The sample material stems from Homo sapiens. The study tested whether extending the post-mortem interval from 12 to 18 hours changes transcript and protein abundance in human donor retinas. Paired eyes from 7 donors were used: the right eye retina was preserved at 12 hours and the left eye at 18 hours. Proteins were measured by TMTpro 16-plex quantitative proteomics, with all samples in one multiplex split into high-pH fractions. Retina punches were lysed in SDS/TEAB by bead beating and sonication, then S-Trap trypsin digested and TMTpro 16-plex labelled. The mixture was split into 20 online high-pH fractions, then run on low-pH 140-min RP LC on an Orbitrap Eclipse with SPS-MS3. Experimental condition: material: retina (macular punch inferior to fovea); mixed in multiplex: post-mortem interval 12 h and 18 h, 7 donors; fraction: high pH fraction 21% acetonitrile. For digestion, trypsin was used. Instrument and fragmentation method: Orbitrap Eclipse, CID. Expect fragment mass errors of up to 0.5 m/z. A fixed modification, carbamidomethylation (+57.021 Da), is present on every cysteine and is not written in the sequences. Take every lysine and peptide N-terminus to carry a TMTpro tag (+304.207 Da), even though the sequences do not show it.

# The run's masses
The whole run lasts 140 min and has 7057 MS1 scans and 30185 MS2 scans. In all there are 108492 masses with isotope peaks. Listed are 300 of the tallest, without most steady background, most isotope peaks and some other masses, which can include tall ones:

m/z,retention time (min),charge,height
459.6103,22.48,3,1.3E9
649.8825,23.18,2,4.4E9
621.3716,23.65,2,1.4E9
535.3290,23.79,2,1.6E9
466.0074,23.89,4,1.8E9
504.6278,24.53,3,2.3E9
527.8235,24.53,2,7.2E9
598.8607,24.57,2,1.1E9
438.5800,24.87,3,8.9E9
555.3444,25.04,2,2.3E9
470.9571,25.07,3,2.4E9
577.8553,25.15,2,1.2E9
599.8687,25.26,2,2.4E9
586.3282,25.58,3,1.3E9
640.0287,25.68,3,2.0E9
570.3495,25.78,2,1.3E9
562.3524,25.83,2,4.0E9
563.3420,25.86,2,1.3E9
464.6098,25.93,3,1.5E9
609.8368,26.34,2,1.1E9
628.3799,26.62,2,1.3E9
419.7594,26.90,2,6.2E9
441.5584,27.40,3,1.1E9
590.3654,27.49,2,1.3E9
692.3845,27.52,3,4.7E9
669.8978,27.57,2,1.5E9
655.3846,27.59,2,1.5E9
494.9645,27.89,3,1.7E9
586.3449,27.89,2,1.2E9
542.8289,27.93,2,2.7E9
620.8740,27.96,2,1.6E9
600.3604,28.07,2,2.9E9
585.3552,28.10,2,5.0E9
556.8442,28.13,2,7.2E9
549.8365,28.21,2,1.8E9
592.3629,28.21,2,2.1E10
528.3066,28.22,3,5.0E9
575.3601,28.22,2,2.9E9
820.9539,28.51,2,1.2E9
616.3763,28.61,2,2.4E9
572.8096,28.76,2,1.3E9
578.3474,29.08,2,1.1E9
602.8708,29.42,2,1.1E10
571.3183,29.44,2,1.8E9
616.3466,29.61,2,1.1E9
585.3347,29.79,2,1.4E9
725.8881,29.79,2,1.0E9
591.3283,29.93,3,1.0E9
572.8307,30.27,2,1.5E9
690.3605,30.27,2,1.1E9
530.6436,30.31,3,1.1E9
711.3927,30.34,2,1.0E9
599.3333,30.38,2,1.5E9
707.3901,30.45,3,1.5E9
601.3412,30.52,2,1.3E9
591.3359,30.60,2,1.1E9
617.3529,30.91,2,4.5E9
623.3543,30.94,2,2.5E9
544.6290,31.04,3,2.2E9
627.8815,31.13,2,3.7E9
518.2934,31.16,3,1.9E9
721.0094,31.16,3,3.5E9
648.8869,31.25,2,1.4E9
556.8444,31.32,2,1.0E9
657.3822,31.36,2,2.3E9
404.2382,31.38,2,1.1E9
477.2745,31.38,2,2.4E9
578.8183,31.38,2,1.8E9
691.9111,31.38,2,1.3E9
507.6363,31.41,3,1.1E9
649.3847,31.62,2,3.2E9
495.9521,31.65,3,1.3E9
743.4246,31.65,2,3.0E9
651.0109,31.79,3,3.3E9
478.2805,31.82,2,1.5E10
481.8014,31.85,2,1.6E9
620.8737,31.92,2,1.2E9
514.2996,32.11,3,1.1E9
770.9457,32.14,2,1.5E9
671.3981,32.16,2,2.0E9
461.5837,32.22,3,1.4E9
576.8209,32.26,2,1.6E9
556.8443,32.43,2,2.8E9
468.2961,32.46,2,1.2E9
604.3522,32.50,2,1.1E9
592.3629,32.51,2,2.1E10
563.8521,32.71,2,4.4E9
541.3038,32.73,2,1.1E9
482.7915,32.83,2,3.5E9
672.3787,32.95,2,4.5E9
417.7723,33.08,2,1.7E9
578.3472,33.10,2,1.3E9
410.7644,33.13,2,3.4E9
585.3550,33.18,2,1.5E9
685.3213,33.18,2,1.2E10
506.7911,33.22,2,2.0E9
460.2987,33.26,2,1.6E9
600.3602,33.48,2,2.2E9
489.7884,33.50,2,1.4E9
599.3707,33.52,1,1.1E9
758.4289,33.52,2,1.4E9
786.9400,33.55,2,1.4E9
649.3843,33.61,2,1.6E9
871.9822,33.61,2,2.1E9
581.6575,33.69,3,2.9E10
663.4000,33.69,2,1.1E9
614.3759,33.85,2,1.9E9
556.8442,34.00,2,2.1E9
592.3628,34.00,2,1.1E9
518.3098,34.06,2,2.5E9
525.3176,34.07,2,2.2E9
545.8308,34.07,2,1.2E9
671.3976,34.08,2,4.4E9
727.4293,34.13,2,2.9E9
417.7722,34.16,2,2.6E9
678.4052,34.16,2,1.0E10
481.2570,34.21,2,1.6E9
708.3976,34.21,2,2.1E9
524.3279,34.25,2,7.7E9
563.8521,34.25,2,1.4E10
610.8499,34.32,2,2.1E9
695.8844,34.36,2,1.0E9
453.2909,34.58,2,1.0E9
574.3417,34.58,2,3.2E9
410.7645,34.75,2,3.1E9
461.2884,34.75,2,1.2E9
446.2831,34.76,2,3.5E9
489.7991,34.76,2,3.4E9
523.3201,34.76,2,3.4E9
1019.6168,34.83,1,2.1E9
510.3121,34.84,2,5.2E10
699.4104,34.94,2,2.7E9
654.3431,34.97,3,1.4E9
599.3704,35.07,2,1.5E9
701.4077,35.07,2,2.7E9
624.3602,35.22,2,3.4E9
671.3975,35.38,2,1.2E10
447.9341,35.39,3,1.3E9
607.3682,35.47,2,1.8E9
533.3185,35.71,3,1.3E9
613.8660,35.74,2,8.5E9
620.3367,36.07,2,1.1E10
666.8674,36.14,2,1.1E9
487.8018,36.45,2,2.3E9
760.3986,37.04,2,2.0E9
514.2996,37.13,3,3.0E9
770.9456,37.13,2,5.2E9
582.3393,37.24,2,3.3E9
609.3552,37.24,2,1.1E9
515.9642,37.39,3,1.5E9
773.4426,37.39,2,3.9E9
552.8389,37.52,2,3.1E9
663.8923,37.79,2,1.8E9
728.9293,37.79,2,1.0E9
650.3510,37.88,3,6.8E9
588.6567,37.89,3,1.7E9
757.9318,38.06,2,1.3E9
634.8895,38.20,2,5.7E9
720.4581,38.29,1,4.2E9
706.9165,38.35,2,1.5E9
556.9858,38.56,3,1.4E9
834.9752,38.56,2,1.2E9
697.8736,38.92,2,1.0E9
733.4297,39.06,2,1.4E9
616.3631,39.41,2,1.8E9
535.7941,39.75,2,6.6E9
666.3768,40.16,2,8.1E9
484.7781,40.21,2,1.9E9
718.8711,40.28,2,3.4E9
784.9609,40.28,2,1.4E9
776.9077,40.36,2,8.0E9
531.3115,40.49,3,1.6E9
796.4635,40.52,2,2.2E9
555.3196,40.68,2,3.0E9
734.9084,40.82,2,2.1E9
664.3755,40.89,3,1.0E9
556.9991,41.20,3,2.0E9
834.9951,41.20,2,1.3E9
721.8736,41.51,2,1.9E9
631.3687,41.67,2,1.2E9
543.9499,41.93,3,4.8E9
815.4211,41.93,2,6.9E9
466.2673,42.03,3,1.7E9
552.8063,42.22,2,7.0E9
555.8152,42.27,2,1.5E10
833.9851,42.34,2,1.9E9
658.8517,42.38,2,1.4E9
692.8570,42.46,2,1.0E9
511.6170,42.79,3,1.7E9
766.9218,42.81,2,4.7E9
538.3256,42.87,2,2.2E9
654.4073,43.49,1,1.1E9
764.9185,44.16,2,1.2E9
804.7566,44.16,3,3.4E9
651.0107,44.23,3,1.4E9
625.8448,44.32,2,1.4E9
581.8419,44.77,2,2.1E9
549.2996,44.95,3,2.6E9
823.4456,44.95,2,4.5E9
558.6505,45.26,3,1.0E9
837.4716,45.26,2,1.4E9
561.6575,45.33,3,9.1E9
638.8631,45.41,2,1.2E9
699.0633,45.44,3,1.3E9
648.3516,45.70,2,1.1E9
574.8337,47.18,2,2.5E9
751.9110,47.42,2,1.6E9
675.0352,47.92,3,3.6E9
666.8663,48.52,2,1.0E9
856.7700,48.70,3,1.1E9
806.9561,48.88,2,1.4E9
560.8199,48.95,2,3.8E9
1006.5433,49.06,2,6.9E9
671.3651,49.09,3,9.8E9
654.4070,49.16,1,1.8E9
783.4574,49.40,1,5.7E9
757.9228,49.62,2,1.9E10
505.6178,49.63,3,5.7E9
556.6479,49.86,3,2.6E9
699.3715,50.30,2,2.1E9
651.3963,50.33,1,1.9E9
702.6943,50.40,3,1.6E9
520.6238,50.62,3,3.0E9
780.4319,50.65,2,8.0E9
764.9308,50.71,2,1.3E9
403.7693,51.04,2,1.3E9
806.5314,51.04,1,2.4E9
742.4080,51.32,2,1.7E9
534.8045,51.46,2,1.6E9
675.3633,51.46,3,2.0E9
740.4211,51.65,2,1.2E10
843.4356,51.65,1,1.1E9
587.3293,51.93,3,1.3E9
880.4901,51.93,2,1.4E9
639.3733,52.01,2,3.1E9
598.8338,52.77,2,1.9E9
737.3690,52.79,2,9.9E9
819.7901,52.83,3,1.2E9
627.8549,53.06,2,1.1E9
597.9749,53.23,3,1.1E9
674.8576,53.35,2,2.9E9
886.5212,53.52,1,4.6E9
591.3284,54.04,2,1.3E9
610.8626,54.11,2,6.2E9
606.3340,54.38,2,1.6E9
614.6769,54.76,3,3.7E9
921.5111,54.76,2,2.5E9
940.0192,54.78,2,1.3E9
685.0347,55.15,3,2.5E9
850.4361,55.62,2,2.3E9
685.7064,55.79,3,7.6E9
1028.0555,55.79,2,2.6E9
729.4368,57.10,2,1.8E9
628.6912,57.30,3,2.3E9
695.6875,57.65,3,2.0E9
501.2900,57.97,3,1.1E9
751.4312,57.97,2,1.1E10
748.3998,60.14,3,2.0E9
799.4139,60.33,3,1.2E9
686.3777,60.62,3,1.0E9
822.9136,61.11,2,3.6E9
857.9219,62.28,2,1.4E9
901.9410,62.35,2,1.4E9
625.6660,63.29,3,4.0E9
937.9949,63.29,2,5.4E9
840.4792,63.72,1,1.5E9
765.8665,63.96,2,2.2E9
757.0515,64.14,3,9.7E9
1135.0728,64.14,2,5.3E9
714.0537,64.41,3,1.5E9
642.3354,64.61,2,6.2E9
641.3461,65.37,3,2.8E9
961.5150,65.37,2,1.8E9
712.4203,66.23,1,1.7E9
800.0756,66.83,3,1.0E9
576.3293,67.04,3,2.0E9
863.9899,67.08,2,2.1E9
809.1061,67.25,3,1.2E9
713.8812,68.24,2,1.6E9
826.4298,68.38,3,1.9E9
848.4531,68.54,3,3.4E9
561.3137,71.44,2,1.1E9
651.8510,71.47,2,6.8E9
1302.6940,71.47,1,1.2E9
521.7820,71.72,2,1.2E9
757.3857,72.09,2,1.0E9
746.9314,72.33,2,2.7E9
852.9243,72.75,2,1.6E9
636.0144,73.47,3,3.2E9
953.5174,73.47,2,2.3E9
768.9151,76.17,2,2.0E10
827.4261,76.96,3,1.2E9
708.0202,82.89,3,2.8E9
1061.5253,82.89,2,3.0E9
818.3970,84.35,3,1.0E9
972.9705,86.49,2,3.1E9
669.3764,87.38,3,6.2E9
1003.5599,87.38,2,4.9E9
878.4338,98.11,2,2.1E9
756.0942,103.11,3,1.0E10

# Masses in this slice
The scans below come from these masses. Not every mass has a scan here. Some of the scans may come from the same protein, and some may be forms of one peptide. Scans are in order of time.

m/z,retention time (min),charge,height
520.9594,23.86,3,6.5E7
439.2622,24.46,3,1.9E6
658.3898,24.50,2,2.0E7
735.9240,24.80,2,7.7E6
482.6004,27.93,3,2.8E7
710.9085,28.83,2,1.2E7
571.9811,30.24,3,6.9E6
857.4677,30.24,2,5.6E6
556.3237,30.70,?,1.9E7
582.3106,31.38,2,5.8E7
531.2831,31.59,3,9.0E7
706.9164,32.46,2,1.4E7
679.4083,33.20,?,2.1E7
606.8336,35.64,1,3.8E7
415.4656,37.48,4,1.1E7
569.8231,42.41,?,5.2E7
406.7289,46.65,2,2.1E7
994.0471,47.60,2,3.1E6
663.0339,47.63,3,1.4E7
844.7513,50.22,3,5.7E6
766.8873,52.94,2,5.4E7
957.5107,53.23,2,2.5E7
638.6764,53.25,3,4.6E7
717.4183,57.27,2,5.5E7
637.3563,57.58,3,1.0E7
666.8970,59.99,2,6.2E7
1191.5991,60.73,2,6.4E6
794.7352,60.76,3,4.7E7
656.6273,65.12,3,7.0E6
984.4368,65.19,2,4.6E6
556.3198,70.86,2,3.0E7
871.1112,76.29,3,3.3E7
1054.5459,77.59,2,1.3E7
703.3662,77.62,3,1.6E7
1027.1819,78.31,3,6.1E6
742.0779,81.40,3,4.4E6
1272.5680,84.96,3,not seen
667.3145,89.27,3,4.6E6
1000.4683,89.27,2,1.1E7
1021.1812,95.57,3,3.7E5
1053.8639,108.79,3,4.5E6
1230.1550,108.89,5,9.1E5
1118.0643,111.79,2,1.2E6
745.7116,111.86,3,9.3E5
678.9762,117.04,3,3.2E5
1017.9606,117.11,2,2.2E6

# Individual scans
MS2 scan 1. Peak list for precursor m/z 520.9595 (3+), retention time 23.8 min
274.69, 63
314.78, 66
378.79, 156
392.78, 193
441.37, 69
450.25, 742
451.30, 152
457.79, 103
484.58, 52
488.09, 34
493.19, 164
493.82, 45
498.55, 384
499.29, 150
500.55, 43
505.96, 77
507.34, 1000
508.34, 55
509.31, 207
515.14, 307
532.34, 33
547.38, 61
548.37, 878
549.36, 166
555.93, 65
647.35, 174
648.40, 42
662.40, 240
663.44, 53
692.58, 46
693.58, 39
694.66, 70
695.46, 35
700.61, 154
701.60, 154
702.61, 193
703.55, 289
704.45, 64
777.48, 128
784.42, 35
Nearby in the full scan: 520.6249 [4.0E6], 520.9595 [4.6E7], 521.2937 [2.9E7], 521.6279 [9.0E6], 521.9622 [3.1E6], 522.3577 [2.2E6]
Sequence: VQN[+0.9840]HDNPK
Reliability: firm, 98%
Peak labels: b(6)++ at 507.34, y(2) at 548.37, b(5)++ at 450.25, y(3) at 662.40, b(4)++ at 392.78, b(3) at 647.35, y(2) isotope at 549.36, y(1) at 451.30, y(4) at 777.48, y(5)++ at 457.79, b(7)++ at 555.93, y(2)++ at 274.69, y(3) isotope at 663.44, b(3) isotope at 648.40, b(4) at 784.42, b(2) at 532.34

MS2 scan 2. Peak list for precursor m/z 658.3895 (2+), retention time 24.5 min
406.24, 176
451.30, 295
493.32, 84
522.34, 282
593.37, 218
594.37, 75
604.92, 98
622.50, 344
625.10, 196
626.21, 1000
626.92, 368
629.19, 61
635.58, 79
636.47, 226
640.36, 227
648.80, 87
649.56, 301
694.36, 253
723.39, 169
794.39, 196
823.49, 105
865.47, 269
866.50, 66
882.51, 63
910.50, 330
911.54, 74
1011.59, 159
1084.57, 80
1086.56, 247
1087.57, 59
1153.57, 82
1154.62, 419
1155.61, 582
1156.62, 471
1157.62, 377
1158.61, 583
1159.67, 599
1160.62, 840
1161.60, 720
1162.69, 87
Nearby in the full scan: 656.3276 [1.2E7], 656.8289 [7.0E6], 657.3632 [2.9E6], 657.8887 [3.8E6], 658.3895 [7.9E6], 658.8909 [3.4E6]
Sequence: TSETAAK
Reliability: firm, 99%
Peak labels: b(3) at 622.50, y(6) at 910.50, precursor-H2O++ at 649.56, y(1) at 451.30, y(2) at 522.34, b(6) at 865.47, y(4) at 694.36, y(3) at 593.37, b(5) at 794.39, b(1) at 406.24, b(4) at 723.39, y(5) at 823.49, b(2) at 493.32, y(6) isotope at 911.54, b(6) isotope at 866.50

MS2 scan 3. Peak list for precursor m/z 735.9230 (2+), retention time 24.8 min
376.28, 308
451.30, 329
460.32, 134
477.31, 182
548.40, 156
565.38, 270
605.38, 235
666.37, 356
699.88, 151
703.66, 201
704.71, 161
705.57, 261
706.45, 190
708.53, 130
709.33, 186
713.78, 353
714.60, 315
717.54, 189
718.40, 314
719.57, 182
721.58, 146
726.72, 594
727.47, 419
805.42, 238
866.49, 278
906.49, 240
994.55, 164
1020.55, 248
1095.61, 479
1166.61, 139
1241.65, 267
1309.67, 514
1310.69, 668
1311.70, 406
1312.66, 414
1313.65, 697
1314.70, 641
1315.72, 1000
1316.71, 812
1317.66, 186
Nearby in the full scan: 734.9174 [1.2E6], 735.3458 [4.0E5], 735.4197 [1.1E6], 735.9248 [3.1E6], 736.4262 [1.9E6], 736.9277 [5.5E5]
Sequence: ATQEATNK
Reliability: firm, 99%
Peak labels: precursor-H2O++ at 726.72, y(7) at 1095.61, y(3) at 666.37, y(1) at 451.30, b(1) at 376.28, y(5) at 866.49, y(2) at 565.38, b(7) at 1020.55, b(6) at 906.49, b(5) at 805.42, b(3) at 605.38, b(2) at 477.31, y(6) at 994.55, y(7)++ or y(2)-NH3 at 548.40, b(2)-NH3 at 460.32

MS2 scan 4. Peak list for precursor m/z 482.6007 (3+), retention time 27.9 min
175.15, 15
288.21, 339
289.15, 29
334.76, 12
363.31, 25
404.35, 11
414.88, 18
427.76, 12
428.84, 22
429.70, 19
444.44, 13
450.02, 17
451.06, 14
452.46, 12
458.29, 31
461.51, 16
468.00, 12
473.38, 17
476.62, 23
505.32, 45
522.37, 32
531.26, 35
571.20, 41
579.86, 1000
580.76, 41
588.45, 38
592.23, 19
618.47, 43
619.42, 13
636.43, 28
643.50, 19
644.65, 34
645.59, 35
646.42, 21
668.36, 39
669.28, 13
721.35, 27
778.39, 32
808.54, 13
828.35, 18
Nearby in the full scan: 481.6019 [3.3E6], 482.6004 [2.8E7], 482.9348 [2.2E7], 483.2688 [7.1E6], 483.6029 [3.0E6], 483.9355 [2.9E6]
Sequence: TVICHQDIR
Reliability: firm, 99%
Peak labels: b(7)++ at 579.86, y(2) at 288.21, b(2) at 505.32, b(3) at 618.47, y(5) at 668.36, y(4) at 531.26, b(4) at 778.39, b(6)++ at 522.37, b(5)++ at 458.29, b(8)++ at 636.43, precursor-H2O+++ at 476.62, y(6) at 828.35, b(3) isotope at 619.42, y(5) isotope at 669.28

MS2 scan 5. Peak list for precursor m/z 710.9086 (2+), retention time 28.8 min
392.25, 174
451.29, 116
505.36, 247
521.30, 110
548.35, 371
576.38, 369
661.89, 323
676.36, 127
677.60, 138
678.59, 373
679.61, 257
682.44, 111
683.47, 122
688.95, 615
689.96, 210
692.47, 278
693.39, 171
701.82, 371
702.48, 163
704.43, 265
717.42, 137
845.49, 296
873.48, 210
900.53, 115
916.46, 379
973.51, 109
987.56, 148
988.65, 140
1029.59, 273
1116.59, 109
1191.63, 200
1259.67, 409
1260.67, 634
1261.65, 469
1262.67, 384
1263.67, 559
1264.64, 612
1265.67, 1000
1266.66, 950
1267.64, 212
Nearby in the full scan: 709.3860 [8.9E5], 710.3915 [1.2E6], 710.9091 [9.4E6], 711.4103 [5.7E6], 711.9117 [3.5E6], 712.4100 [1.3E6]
Sequence: SLAQPATTTAR
Reliability: firm, 99%
Peak labels: y(9) at 916.46, a(3) at 548.35, precursor-H2O++ at 701.82, b(3) at 576.38, y(8) at 845.49, y(10) at 1029.59, b(4) at 704.43, b(2) at 505.36, b(1) at 392.25, y(7) at 717.42, a(4) at 676.36, b(7) at 973.51

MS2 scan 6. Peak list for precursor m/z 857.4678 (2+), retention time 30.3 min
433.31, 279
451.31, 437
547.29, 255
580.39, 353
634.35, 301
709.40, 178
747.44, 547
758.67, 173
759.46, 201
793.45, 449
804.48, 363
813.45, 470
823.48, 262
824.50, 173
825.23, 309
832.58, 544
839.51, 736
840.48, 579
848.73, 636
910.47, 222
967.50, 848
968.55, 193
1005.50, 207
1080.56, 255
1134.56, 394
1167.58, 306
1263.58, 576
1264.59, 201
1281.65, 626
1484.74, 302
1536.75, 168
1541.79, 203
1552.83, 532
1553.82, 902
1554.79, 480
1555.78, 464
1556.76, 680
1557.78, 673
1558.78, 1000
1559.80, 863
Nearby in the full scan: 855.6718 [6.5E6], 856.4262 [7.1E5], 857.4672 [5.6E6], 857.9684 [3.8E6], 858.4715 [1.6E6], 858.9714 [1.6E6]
Sequence: QNSLGSNEEK
Reliability: firm, 99%
Peak labels: y(6) at 967.50, precursor-H2O++ at 848.73, y(9) at 1281.65, b(9) at 1263.58, b(4) at 747.44, y(1) at 451.31, b(8) at 1134.56, b(5) at 804.48, y(2) at 580.39, y(8) at 1167.58, b(3) at 634.35, b(1) at 433.31, y(4) at 823.48, y(7) at 1080.56, b(2) at 547.29, y(5) at 910.47, b(7) at 1005.50, y(6) isotope at 968.55, y(3) at 709.40, y(4) isotope at 824.50

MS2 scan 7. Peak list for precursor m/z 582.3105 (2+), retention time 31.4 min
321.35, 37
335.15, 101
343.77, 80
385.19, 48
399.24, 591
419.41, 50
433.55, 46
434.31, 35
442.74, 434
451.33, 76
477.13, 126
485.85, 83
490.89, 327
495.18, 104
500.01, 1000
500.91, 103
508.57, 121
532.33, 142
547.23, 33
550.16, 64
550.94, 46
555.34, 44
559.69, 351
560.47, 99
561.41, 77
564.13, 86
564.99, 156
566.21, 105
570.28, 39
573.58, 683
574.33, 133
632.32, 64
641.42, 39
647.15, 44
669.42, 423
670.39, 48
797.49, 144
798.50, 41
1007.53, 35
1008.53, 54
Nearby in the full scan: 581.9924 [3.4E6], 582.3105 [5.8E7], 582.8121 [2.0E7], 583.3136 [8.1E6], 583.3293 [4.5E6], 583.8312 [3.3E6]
Sequence: NLHQSNF
Reliability: firm, 99%
Peak labels: b(6)++ at 500.01, precursor-H2O++ at 573.58, b(4)++ at 399.24, b(5)++ at 442.74, b(3) at 669.42, b(4) at 797.49, b(2) at 532.33, y(4)-H2O at 477.13, y(4) at 495.18, y(5) at 632.32, b(1) at 419.41, b(3) isotope at 670.39, b(4) isotope at 798.50, a(3) at 641.42

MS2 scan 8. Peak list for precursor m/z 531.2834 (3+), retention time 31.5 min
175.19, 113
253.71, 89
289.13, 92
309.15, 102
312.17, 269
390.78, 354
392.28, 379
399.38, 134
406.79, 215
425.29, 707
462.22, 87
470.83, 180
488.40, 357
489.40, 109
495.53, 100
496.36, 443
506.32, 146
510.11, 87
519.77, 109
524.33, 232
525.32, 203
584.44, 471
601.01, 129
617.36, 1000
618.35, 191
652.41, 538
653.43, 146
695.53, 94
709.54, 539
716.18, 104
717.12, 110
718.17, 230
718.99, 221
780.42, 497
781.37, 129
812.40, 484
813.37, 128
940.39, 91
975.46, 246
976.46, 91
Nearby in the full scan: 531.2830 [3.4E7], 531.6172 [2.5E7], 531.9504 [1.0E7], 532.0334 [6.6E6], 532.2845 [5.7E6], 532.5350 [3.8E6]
Sequence: SPQYCQVIHR
Reliability: firm, 99%
Peak labels: b(3) at 617.36, y(3) at 425.29, b(9)++ at 709.54, y(5) at 652.41, b(4) at 780.42, y(6) at 812.40, b(7)++ at 584.44, b(1) at 392.28, y(7)++ at 488.40, b(4)++ at 390.78, y(2) at 312.17, y(7) at 975.46, y(4) at 524.33, y(6)++ at 406.79, b(3) isotope at 618.35, b(5)++ at 470.83, y(4)-H2O at 506.32, y(5) isotope at 653.43, y(9)++ at 601.01, b(4) isotope at 781.37, y(6) isotope at 813.37, y(1) at 175.19, y(7) isotope at 976.46, b(5) at 940.39

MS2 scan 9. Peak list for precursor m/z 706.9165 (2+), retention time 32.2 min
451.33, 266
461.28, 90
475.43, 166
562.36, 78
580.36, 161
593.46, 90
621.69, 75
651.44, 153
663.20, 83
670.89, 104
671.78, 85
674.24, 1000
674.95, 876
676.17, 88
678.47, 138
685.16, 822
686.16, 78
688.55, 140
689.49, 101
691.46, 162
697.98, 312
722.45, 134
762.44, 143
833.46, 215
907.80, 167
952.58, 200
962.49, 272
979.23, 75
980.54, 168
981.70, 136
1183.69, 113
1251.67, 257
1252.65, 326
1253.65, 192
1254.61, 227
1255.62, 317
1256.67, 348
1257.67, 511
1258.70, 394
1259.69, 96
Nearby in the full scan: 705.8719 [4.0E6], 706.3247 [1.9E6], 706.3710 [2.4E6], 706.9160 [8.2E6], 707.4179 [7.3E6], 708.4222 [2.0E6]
Sequence: GVTEAAEK
Reliability: firm, 99%
Peak labels: precursor-H2O++ at 697.98, b(7) at 962.49, y(1) at 451.33, b(6) at 833.46, y(6) at 952.58, b(4) at 691.46, y(2) at 580.36, y(3) at 651.44, b(5) at 762.44, y(4) at 722.45, b(2) at 461.28

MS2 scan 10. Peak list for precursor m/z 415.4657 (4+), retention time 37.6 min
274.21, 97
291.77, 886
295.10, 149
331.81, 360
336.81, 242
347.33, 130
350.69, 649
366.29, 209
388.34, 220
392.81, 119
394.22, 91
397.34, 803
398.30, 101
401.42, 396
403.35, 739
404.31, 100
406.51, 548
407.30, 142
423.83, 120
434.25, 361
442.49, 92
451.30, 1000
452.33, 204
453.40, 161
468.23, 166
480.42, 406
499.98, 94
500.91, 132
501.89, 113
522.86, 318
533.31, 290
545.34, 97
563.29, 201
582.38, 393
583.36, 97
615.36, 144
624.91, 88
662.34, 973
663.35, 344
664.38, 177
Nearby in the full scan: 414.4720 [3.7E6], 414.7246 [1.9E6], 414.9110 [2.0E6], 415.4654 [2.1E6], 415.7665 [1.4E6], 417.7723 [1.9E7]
Sequence: EEHLACFGHVR
Reliability: firm, 99%
Peak labels: b(3)++ at 350.69, y(8)++ at 480.42, b(1) at 434.25, b(6)++ at 522.86, y(6)++ at 388.34, b(2) at 563.29, y(4) at 468.23, y(5) at 615.36, y(7)++ at 423.83, b(2)-H2O at 545.34, y(2) at 274.21, y(3)-NH3 at 394.22, b(8)++ at 624.91

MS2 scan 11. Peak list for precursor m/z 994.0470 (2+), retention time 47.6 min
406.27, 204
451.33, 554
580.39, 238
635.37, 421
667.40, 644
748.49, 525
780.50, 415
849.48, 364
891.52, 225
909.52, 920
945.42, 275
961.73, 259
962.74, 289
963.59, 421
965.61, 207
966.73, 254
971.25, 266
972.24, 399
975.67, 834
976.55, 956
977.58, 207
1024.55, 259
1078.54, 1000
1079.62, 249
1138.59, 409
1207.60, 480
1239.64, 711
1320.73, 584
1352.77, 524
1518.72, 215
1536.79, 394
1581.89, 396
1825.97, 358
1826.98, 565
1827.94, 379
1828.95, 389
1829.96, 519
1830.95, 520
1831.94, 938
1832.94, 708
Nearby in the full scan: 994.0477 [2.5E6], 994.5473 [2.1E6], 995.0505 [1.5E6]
Sequence: TTQLTNDELSEK
Reliability: firm, 99%
Peak labels: b(7) at 1078.54, y(5) at 909.52, y(8) at 1239.64, y(3) at 667.40, b(9) at 1320.73, y(1) at 451.33, b(4) at 748.49, y(9) at 1352.77, b(8) at 1207.60, b(3) at 635.37, b(6) at 963.59, y(4) at 780.50, y(7) at 1138.59, y(11) at 1581.89, b(11) at 1536.79, b(5) at 849.48, b(6)-H2O at 945.42, y(6) at 1024.55, b(7) isotope at 1079.62, y(2) at 580.39, y(5)-H2O at 891.52, b(11)-H2O at 1518.72, b(1) at 406.27

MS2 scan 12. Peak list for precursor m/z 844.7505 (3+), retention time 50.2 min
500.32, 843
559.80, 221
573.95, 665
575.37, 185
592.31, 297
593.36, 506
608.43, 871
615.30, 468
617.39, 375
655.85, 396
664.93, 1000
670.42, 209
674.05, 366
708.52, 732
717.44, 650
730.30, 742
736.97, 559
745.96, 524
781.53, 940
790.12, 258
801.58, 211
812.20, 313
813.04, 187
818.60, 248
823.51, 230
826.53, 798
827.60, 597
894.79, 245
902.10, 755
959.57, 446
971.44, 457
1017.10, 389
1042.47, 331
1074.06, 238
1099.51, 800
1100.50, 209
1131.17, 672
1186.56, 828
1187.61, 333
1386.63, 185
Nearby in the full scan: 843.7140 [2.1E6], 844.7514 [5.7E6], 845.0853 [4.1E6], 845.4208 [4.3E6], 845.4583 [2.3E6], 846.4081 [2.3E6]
Sequence: N[+0.9840]LHQSNFSLSGAQIDDNNPR
Reliability: good, 85%
Runners-up: NLHQSN[+0.9840]FSLSGAQIDDNNPR (speculative, 10%)
Peak labels for the leading candidate: b(12)++ at 781.53, y(4) at 500.32, y(11) at 1186.56, y(10) at 1099.51, b(14)++ at 902.10, y(6) at 730.30, b(18)++ at 1131.17, b(7)++ at 573.95, b(10)++ at 717.44, b(11)++ at 745.96, y(5) at 615.30, y(8) at 971.44, b(15)++ at 959.57, b(16)++ at 1017.10, b(8)++ at 617.39, b(9)++ at 674.05, y(11) isotope at 1187.61, y(9) at 1042.47, b(17)++ at 1074.06, b(3) at 670.42, y(10) isotope at 1100.50, y(13) at 1386.63

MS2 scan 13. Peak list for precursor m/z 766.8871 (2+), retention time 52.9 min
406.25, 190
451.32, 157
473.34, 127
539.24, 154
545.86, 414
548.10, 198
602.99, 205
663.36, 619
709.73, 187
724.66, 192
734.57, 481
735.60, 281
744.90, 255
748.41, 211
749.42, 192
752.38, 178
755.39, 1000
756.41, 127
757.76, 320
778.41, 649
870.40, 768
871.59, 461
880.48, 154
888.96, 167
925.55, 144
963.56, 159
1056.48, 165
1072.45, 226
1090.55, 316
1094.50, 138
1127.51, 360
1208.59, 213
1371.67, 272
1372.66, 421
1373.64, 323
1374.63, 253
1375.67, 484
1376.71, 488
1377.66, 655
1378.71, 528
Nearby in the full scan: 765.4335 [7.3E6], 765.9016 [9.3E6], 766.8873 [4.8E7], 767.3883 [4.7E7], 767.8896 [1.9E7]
Sequence: TAADDFFQGTR
Reliability: firm, 99%
Peak labels: y(6) at 755.39, y(7) at 870.40, b(5) at 778.41, b(4) at 663.36, y(7) isotope at 871.59, y(10) at 1127.51, precursor-H2O++ at 757.76, b(7) at 1072.45, b(1) at 406.25, y(9) at 1056.48, b(6) at 925.55, y(6) isotope at 756.41

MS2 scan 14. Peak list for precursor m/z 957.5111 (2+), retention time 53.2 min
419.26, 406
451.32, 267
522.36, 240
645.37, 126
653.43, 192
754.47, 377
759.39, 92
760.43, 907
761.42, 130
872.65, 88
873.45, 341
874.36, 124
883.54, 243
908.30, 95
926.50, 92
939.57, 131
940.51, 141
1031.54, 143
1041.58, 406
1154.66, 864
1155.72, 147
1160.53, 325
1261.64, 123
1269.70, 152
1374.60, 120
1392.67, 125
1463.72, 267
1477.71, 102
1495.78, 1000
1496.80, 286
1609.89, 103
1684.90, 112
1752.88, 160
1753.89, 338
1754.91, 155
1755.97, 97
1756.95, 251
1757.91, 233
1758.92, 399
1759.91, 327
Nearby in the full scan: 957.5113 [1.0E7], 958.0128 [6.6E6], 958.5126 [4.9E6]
Sequence: NPEDLSAETMAK
Reliability: firm, 99%
Peak labels: y(11) at 1495.78, b(4) at 760.43, y(8) at 1154.66, b(1) at 419.26, y(7) at 1041.58, y(4) at 754.47, b(5) at 873.45, b(8) at 1160.53, y(11) isotope at 1496.80, b(11) at 1463.72, y(1) at 451.32, y(5) at 883.54, y(2) at 522.36, y(3) at 653.43, y(9) at 1269.70, y(8) isotope at 1155.72, b(7) at 1031.54, b(4) isotope at 761.42, b(3) at 645.37, b(10) at 1392.67, b(5) isotope at 874.36, b(9) at 1261.64, b(10)-H2O at 1374.60, y(11)-H2O at 1477.71

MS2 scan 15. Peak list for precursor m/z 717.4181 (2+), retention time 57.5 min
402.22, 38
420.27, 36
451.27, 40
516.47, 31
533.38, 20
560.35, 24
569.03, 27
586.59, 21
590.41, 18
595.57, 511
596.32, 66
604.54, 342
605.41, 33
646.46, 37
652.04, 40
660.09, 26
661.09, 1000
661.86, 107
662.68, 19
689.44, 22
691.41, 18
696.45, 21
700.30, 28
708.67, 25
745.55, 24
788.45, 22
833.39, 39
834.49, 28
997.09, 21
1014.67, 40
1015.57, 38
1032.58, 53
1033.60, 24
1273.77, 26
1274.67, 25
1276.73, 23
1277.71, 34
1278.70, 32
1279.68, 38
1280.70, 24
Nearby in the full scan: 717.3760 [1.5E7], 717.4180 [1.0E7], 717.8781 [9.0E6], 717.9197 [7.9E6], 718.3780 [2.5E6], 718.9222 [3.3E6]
Sequence: DILVATDVAGR
Reliability: fair, 75%
Runners-up: none of these (speculative, 25%)
Peak labels: b(7) at 1032.58, y(9)++ at 451.27, y(4) at 402.22, b(3) at 646.46, b(1) at 420.27, b(7) isotope at 1033.60, b(4) at 745.55, y(7) at 689.44, y(8) at 788.45, b(2) at 533.38

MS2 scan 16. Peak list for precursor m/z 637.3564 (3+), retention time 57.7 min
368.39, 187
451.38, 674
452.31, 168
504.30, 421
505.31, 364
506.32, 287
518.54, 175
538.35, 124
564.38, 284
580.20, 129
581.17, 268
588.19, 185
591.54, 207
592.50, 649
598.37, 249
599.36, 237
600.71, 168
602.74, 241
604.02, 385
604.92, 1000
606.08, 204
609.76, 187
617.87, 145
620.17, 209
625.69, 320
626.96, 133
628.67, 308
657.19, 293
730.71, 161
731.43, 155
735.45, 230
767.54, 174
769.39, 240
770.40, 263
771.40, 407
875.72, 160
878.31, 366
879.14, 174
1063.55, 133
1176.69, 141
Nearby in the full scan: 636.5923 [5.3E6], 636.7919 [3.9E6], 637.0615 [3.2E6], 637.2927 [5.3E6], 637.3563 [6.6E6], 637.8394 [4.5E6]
Sequence: VAEEAEEIHFK
Reliability: good, 85%
Runners-up: none of these (speculative, 15%)
Peak labels: y(1) at 451.38, b(9)++ at 657.19, y(2) at 598.37, y(3) at 735.45, y(3)++ at 368.39, b(8)++ at 588.19, y(1) isotope at 452.31, b(10)++ at 730.71

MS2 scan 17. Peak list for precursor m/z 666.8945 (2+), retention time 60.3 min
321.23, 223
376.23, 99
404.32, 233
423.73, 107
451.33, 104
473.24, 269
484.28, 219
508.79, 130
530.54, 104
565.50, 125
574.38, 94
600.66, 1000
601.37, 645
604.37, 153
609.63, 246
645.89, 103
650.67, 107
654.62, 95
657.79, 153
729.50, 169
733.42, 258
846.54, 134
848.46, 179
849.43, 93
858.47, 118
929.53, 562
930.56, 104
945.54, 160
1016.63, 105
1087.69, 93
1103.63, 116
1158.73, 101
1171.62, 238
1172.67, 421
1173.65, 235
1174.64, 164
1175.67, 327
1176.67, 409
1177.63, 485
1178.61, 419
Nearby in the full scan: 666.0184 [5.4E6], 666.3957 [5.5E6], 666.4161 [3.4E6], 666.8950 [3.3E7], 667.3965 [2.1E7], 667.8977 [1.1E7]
Sequence: VAEELVAAAR
Reliability: firm, 99%
Peak labels: y(6) at 600.66, y(9) at 929.53, b(4) at 733.42, b(1) at 404.32, y(7) at 729.50, b(6) at 945.54, b(3) at 604.37, precursor-H2O++ at 657.79, b(5) at 846.54, y(8) at 858.47, b(7) at 1016.63, y(9) isotope at 930.56, b(9) at 1158.73, a(1) at 376.23, b(8) at 1087.69

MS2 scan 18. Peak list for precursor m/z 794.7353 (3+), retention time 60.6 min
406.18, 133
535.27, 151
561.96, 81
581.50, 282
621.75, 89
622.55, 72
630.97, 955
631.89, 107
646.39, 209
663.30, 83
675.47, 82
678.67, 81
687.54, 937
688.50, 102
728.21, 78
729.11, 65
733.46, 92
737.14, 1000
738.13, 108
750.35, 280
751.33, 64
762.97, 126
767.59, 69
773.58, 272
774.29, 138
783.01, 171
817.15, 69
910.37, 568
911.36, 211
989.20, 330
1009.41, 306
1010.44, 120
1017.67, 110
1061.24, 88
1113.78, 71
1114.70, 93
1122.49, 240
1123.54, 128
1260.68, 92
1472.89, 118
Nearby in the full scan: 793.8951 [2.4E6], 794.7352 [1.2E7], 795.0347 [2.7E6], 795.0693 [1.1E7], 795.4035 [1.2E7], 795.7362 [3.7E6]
Sequence: DILSN[+0.9840]GQQVLVCSQEGSSR
Reliability: good, 90%
Peak labels: b(11)++ at 737.14, b(9)++ at 630.97, b(10)++ at 687.54, y(8) at 910.37, b(15)++ at 989.20, y(9) at 1009.41, b(8)++ at 581.50, y(7) at 750.35, y(10) at 1122.49, y(8) isotope at 911.36, b(3) at 646.39, y(5) at 535.27, y(4) at 406.18, y(10) isotope at 1123.54, y(9) isotope at 1010.44, b(11) at 1472.89, b(16)++ at 1017.67, b(4) at 733.46, b(9) at 1260.68, b(9)-H2O++ at 621.75, b(17)++ at 1061.24, y(6) at 663.30, y(12)++ at 675.47, y(10)++ at 561.96, y(7) isotope at 751.33

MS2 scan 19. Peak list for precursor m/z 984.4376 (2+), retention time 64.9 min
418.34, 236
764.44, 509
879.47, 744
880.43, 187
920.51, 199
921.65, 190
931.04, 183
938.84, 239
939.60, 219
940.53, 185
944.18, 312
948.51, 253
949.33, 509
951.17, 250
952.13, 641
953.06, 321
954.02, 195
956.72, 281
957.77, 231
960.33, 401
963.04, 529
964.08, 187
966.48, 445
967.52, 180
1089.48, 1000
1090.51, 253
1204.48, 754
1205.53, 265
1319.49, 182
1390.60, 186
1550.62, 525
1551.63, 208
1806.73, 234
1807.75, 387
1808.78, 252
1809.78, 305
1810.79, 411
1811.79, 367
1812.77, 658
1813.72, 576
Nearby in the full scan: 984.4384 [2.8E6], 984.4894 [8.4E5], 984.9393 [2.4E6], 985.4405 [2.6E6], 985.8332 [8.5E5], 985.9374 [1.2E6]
Sequence: LCADDECSMLMYR
Reliability: firm, 99%
Peak labels: y(8) at 1089.48, y(9) at 1204.48, b(5) at 879.47, y(12) at 1550.62, b(4) at 764.44, y(7) at 960.33, y(9) isotope at 1205.53, y(8) isotope at 1090.51, b(1) at 418.34, y(12) isotope at 1551.63, b(5) isotope at 880.43, y(11) at 1390.60, y(10) at 1319.49

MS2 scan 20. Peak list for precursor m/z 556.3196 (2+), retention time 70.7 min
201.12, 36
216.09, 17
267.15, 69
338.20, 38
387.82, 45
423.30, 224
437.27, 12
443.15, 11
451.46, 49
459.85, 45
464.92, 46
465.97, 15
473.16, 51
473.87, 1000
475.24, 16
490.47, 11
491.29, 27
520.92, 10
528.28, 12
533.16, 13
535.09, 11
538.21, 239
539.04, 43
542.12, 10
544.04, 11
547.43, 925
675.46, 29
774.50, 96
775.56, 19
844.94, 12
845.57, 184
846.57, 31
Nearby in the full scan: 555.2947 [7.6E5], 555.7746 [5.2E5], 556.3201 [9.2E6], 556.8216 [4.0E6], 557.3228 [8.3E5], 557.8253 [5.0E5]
Sequence: VAEAVATF
Reliability: firm, 99%
Peak labels: precursor-H2O++ at 547.43, b(6) at 845.57, b(5) at 774.50, y(2) at 267.15, y(3) at 338.20, b(6) isotope at 846.57, b(4) at 675.46, y(5)-NH3 at 491.29, b(5) isotope at 775.56

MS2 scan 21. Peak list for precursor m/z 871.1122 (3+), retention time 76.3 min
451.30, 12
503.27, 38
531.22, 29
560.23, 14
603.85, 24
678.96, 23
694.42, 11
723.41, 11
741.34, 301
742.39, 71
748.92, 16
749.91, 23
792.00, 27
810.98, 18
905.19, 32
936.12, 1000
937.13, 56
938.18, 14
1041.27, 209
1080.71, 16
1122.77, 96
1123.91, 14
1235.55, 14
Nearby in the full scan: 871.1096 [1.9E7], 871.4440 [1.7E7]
Sequence: TTGIVLDSGDGVTHNVPIYEGY
Reliability: tentative, 60%
Runners-up: none of these (tentative, 40%)
Peak labels: b(16)++ at 936.12, y(6) at 741.34, b(18)++ at 1041.27, b(19)++ at 1122.77, y(6) isotope at 742.39, y(4) at 531.22

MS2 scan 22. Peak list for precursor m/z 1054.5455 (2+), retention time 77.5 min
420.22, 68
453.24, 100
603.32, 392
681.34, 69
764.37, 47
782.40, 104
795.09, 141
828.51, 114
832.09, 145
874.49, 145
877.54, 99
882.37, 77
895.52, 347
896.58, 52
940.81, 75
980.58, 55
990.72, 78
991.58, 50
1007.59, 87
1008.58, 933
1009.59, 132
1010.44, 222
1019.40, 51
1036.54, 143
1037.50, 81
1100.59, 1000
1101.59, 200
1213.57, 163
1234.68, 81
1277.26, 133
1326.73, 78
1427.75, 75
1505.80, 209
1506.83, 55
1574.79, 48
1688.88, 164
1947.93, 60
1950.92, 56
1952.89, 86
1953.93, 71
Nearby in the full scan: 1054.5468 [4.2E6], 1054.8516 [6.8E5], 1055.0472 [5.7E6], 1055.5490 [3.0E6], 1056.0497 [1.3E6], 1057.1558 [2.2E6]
Sequence: DNFTLIPEGVN[+0.9840]GIEER
Reliability: firm, 99%
Peak labels: y(10) at 1100.59, b(6) at 1008.58, y(5) at 603.32, b(5) at 895.52, b(11) at 1505.80, y(10) isotope at 1101.59, y(15) at 1688.88, y(11) at 1213.57, y(8) at 874.49, b(6) isotope at 1009.59, b(4) at 782.40, b(5)-H2O at 877.54, b(8) at 1234.68, b(6)-H2O at 990.72, y(12) at 1326.73, y(13) at 1427.75, b(3) at 681.34, b(1) at 420.22, b(11) isotope at 1506.83, a(6) at 980.58, b(5) isotope at 896.58, y(14) at 1574.79, b(4)-H2O at 764.37

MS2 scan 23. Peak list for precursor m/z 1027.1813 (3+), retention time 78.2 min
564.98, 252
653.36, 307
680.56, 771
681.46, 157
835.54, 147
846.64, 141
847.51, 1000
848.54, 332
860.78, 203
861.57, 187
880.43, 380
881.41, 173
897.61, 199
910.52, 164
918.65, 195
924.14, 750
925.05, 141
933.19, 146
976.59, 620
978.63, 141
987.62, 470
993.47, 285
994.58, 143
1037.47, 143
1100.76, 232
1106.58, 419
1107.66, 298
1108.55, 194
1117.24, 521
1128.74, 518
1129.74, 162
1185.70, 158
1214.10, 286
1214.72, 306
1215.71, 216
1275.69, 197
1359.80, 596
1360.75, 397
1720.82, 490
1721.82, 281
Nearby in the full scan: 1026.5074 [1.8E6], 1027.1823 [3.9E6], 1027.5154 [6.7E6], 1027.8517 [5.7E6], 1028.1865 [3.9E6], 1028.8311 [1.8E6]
Sequence: AGSEECVFYTDETASPLAPDLAK
Reliability: tentative, 60%
Runners-up: none of these (tentative, 40%)
Peak labels: y(5) at 847.51, b(14)-H2O++ at 924.14, b(15)++ at 976.59, b(18)++ at 1117.24, y(8) at 1128.74, y(5) isotope at 848.54, b(20)-H2O++ at 1214.10, y(8)++ at 564.98, b(13)++ at 897.61, y(6) at 918.65, y(8) isotope at 1129.74, b(14)++ at 933.19, b(7) at 1037.47, b(12)++ at 846.64

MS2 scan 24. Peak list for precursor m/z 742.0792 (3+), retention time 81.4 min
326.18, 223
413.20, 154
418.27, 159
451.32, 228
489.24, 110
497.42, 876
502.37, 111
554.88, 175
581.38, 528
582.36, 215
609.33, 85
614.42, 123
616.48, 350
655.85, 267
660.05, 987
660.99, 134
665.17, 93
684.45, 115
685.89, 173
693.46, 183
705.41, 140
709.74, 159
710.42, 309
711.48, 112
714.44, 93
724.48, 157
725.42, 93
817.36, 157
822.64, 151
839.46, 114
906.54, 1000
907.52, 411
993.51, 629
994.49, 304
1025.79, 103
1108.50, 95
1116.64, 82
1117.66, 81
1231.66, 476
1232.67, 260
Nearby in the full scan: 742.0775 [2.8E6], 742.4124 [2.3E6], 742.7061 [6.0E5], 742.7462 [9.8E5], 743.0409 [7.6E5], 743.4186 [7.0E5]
Sequence: LPVEYPLDPGEEPPIVR
Reliability: firm, 99%
Peak labels: b(5) at 906.54, y(12)++ at 660.05, y(9)++ at 497.42, y(9) at 993.51, y(5) at 581.38, b(8) at 1231.66, b(5) isotope at 907.52, b(8)++ at 616.48, y(6) at 710.42, y(9) isotope at 994.49, b(9)-H2O++ at 655.85, b(8) isotope at 1232.67, y(5) isotope at 582.36, b(10)++ or y(6)-NH3 at 693.46, y(10)++ at 554.88, b(1) at 418.27, b(12)++ at 822.64, b(3) at 614.42, b(10)-H2O++ at 684.45, y(7) at 839.46, y(6) isotope at 711.48, b(6)++ at 502.37, b(16)++ at 1025.79, y(10) at 1108.50, b(9)++ at 665.17, b(7) at 1116.64

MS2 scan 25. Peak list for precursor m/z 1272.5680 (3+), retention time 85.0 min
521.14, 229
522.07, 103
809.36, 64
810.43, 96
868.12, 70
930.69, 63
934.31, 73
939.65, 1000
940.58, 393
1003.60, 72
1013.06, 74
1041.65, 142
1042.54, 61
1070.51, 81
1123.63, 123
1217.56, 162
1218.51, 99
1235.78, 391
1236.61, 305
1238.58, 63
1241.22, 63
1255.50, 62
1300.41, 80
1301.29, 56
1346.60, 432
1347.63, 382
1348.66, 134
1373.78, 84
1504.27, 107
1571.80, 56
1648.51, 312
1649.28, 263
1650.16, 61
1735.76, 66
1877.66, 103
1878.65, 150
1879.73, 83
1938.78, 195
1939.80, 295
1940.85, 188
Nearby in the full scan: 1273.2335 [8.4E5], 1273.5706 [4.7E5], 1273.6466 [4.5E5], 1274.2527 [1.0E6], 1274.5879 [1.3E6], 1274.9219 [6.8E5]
Sequence: IYDNPYFEPQYGFPPEEDEDEQGESYTPR
Reliability: good, 90%
Peak labels: y(16)++ at 939.65, b(8) at 1346.60, y(21)++ at 1235.78, b(8) isotope at 1347.63, b(13) at 1938.78, b(7) at 1217.56, y(18)++ at 1041.65, b(22)++ at 1504.27, y(16) at 1877.66, b(7) isotope at 1218.51, b(4) at 810.43, y(23)++ at 1373.78, b(6) at 1070.51, y(22)++ at 1300.41, y(17)++ at 1013.06, b(11)++ at 868.12, y(7) at 809.36, b(10) at 1571.80

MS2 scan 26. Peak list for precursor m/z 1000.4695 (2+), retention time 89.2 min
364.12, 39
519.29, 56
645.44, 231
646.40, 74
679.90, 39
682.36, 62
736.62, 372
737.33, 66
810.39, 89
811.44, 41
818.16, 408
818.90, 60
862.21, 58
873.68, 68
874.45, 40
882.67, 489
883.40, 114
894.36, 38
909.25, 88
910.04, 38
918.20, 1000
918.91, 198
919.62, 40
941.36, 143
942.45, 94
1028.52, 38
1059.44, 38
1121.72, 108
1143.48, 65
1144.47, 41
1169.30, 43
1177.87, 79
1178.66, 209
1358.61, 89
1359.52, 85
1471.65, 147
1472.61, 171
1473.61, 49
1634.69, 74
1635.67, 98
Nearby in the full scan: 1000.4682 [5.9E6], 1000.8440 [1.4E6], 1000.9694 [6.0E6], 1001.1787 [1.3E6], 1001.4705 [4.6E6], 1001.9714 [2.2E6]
Sequence: DVYQMSDSQLYEAF
Reliability: good, 90%
Peak labels: b(10) at 1471.65, b(5) at 941.36, b(5) isotope at 942.45, b(4) at 810.39, b(9) at 1358.61, b(9) isotope at 1359.52, b(11) at 1634.69, b(7) at 1143.48, b(3) at 682.36, b(2) at 519.29, b(4) isotope at 811.44, b(7) isotope at 1144.47, y(9) at 1059.44, b(6) at 1028.52

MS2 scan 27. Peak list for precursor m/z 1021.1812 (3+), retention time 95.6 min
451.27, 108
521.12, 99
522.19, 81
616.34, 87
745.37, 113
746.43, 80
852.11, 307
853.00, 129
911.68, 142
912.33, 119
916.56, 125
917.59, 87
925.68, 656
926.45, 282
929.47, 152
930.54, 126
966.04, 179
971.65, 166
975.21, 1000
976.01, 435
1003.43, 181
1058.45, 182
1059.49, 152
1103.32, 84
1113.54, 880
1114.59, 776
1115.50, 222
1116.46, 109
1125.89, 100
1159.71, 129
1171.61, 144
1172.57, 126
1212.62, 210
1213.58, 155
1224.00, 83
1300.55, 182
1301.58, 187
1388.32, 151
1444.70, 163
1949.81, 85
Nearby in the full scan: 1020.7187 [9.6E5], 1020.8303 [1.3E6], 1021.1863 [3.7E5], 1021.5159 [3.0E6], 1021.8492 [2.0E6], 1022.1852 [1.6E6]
Sequence: GPGQGDLELEDGDDFVSPALELSGALR
Reliability: good, 90%
Peak labels: b(16)++ at 975.21, y(11) at 1113.54, y(11) isotope at 1114.59, b(15)++ at 925.68, b(14)++ at 852.11, y(12) at 1212.62, b(8) at 1058.45, b(10) at 1300.55, b(16)-H2O++ at 966.04, a(12) or b(26)++ at 1444.70, y(12) isotope at 1213.58, b(8) isotope at 1059.49, y(9) or b(7) at 929.47, b(9) at 1171.61, b(9) isotope at 1172.57, b(15)-H2O++ at 916.56, b(7)-NH3 or y(9)-NH3 at 912.33, y(7) at 745.37, y(6) at 616.34, b(21)++ at 1224.00

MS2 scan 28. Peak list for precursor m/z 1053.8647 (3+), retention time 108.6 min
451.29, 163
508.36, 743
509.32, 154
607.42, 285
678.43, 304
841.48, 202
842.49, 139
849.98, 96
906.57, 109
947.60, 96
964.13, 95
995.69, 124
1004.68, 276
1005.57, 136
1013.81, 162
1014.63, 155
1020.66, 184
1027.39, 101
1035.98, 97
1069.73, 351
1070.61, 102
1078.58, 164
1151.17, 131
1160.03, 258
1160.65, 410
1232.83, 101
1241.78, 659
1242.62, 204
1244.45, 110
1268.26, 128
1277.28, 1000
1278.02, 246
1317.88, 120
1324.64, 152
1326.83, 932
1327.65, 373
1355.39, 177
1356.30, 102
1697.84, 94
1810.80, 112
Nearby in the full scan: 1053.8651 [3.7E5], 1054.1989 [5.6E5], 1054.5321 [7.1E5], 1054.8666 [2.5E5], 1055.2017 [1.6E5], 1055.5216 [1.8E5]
Sequence: LVTSLEDDFDEELDTEYYAVGK
Reliability: good, 90%
Peak labels: b(19)++ at 1277.28, b(20)++ at 1326.83, y(2) at 508.36, b(18)++ at 1241.78, b(16)-H2O++ at 1069.73, y(4) at 678.43, y(3) at 607.42, y(6) at 1004.68, b(17)++ at 1160.03, y(5) at 841.48, b(21)++ at 1355.39, b(16)++ at 1078.58, y(1) at 451.29, b(15)++ at 1013.81, y(2) isotope at 509.32, b(9) at 1324.64, y(5) isotope at 842.49, y(6) isotope at 1005.57, b(17)-H2O++ at 1151.17, b(19)-H2O++ at 1268.26, b(20)-H2O++ at 1317.88, b(13) at 1810.80, b(18)-H2O++ at 1232.83, b(6) at 947.60, b(12) at 1697.84

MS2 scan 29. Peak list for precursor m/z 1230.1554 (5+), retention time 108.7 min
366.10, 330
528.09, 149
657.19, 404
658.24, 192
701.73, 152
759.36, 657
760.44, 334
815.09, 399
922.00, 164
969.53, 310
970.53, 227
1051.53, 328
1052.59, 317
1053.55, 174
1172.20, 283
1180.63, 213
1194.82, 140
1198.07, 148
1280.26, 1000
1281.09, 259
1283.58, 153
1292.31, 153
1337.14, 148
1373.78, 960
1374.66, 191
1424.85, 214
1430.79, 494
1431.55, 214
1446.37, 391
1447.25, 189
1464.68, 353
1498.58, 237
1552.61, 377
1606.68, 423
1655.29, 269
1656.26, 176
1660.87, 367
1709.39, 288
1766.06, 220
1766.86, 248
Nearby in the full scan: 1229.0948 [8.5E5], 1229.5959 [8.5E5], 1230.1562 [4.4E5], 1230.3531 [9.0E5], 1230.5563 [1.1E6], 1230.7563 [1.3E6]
Sequence: not identified

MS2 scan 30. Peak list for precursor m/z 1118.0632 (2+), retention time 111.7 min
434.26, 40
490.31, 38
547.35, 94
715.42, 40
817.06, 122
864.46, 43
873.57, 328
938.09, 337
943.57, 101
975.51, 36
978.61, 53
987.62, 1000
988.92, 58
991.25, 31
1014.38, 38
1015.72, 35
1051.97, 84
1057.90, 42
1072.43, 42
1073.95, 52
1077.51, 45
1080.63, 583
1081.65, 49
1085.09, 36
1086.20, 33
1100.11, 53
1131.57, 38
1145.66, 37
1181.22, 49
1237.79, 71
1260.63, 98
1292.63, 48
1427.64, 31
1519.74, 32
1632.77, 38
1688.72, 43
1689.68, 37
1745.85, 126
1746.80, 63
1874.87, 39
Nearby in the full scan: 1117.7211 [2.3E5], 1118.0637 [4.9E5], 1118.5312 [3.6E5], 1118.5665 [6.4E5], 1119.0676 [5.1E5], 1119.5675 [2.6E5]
Sequence: ELPADLGMESGDLIEVWG
Reliability: firm, 99%
Peak labels: b(14) at 1745.85, b(6) at 943.57, b(9) at 1260.63, b(2) at 547.35, b(14) isotope at 1746.80, y(12) at 1292.63, y(16) at 1688.72, b(1) at 434.26, b(4) at 715.42, b(15) at 1874.87, b(13) at 1632.77, b(8) at 1131.57, y(4) at 490.31, y(16) isotope at 1689.68, y(9) at 975.51, b(12) at 1519.74

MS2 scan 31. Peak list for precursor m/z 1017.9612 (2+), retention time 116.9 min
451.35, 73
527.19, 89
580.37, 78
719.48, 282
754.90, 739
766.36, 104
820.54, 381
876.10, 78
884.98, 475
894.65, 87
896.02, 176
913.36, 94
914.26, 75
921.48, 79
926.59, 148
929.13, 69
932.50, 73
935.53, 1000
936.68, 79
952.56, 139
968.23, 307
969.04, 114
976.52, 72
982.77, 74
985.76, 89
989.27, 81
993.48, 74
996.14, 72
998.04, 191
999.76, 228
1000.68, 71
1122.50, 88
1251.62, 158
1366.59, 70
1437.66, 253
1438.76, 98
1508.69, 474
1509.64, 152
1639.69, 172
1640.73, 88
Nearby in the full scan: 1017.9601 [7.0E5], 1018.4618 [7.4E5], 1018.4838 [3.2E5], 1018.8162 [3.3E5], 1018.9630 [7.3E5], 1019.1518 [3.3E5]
Sequence: GSMWDQLEDAAMETF
Reliability: firm, 99%
Peak labels: b(11) at 1508.69, b(10) at 1437.66, b(12) at 1639.69, b(8) at 1251.62, b(11) isotope at 1509.64, b(4) at 766.36, b(10) isotope at 1438.76, y(8) at 913.36, y(4) at 527.19, b(7) at 1122.50, b(12) isotope at 1640.73, b(3) at 580.37, b(9) at 1366.59

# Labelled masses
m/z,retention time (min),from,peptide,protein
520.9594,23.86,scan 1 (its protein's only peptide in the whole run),VQN[+0.9840]HDNPK,ABCB7 (rests on one peptide)
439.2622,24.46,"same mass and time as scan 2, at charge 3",TSETAAK,MIA3
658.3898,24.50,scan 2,TSETAAK,MIA3
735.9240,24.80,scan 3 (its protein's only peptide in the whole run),ATQEATNK,PITPNC1 (rests on one peptide)
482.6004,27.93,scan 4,TVICHQDIR,R3HCC1
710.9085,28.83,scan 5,SLAQPATTTAR,MTSS2
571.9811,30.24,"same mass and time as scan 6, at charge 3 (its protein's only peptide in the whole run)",QNSLGSNEEK,WBP4 (rests on one peptide)
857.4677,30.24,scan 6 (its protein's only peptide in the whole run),QNSLGSNEEK,WBP4 (rests on one peptide)
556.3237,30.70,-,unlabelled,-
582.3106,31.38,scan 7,NLHQSNF,CRMP1
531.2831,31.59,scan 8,SPQYCQVIHR,SELENBP1
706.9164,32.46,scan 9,GVTEAAEK,SNCB (or a close relative)
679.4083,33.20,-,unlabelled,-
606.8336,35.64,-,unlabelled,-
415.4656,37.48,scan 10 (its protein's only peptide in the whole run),EEHLACFGHVR,CCDC97 (rests on one peptide)
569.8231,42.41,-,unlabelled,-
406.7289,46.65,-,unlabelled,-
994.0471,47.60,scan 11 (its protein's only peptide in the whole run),TTQLTNDELSEK,MTX2 (rests on one peptide)
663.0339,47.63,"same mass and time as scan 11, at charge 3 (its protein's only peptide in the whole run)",TTQLTNDELSEK,MTX2 (rests on one peptide)
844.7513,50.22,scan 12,N[+0.9840]LHQSNFSLSGAQIDDNNPR (site uncertain),CRMP1
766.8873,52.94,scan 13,TAADDFFQGTR,CRMP1
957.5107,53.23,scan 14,NPEDLSAETMAK,PPME1
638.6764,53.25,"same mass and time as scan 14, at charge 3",NPEDLSAETMAK,PPME1
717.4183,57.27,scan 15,DILVATDVAGR (uncertain),"DDX23, if the peptide is right"
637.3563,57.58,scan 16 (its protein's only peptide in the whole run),VAEEAEEIHFK,NEK4 (rests on one peptide)
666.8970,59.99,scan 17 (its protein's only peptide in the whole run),VAEELVAAAR,PPM1F (rests on one peptide)
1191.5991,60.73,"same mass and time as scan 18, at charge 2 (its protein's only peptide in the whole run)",DILSN[+0.9840]GQQVLVCSQEGSSR,NAXD (rests on one peptide)
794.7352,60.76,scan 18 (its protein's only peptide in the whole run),DILSN[+0.9840]GQQVLVCSQEGSSR,NAXD (rests on one peptide)
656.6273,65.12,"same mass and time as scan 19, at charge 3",LCADDECSMLMYR,MIA3
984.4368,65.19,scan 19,LCADDECSMLMYR,MIA3
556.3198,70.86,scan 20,VAEAVATF,PPME1
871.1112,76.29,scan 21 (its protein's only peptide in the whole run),TTGIVLDSGDGVTHNVPIYEGY (uncertain),"ACTA1 (or a close relative), if the peptide is right (rests on one peptide)"
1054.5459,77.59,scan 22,DNFTLIPEGVN[+0.9840]GIEER,CRMP1
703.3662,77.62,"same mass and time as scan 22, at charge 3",DNFTLIPEGVN[+0.9840]GIEER,CRMP1
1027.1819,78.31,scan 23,AGSEECVFYTDETASPLAPDLAK (uncertain),"MTSS2, if the peptide is right"
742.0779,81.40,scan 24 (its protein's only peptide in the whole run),LPVEYPLDPGEEPPIVR,FRMD4A (rests on one peptide)
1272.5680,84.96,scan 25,IYDNPYFEPQYGFPPEEDEDEQGESYTPR,MADD
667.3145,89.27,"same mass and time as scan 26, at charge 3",DVYQMSDSQLYEAF,CRMP1
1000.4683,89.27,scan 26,DVYQMSDSQLYEAF,CRMP1
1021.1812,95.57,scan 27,GPGQGDLELEDGDDFVSPALELSGALR,NID1
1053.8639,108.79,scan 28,LVTSLEDDFDEELDTEYYAVGK,MIA3
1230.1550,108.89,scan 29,unlabelled,-
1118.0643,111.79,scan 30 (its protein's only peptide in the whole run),ELPADLGMESGDLIEVWG,NFATC2IP (rests on one peptide)
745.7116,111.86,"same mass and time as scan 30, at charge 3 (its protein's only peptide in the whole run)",ELPADLGMESGDLIEVWG,NFATC2IP (rests on one peptide)
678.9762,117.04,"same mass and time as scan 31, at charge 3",GSMWDQLEDAAMETF,MADD
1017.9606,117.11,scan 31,GSMWDQLEDAAMETF,MADD

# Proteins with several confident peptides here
- Scans 2, 19 and 28: 3 peptides of Transport and Golgi organization protein 1 homolog (MIA3, Q5JRA6). These scans cover residues 37-49, 295-316 and 791-797 of its 1907 residues.
- Scans 7, 12, 13, 22 and 26: 5 peptides of Dihydropyrimidinase-related protein 1 (CRMP1, Q14194). These scans cover residues 84-94, 172-185, 346-361 and 533-552 of its 572 residues.
- Scans 14 and 20: 2 peptides of Protein phosphatase methylesterase 1 (PPME1, Q9Y570). These scans cover residues 122-133 and 359-366 of its 386 residues.
- Scans 25 and 31: 2 peptides of MAP kinase-activating death domain protein (MADD, Q8WXG6). These scans cover residues 767-795 and 1294-1308 of its 1647 residues.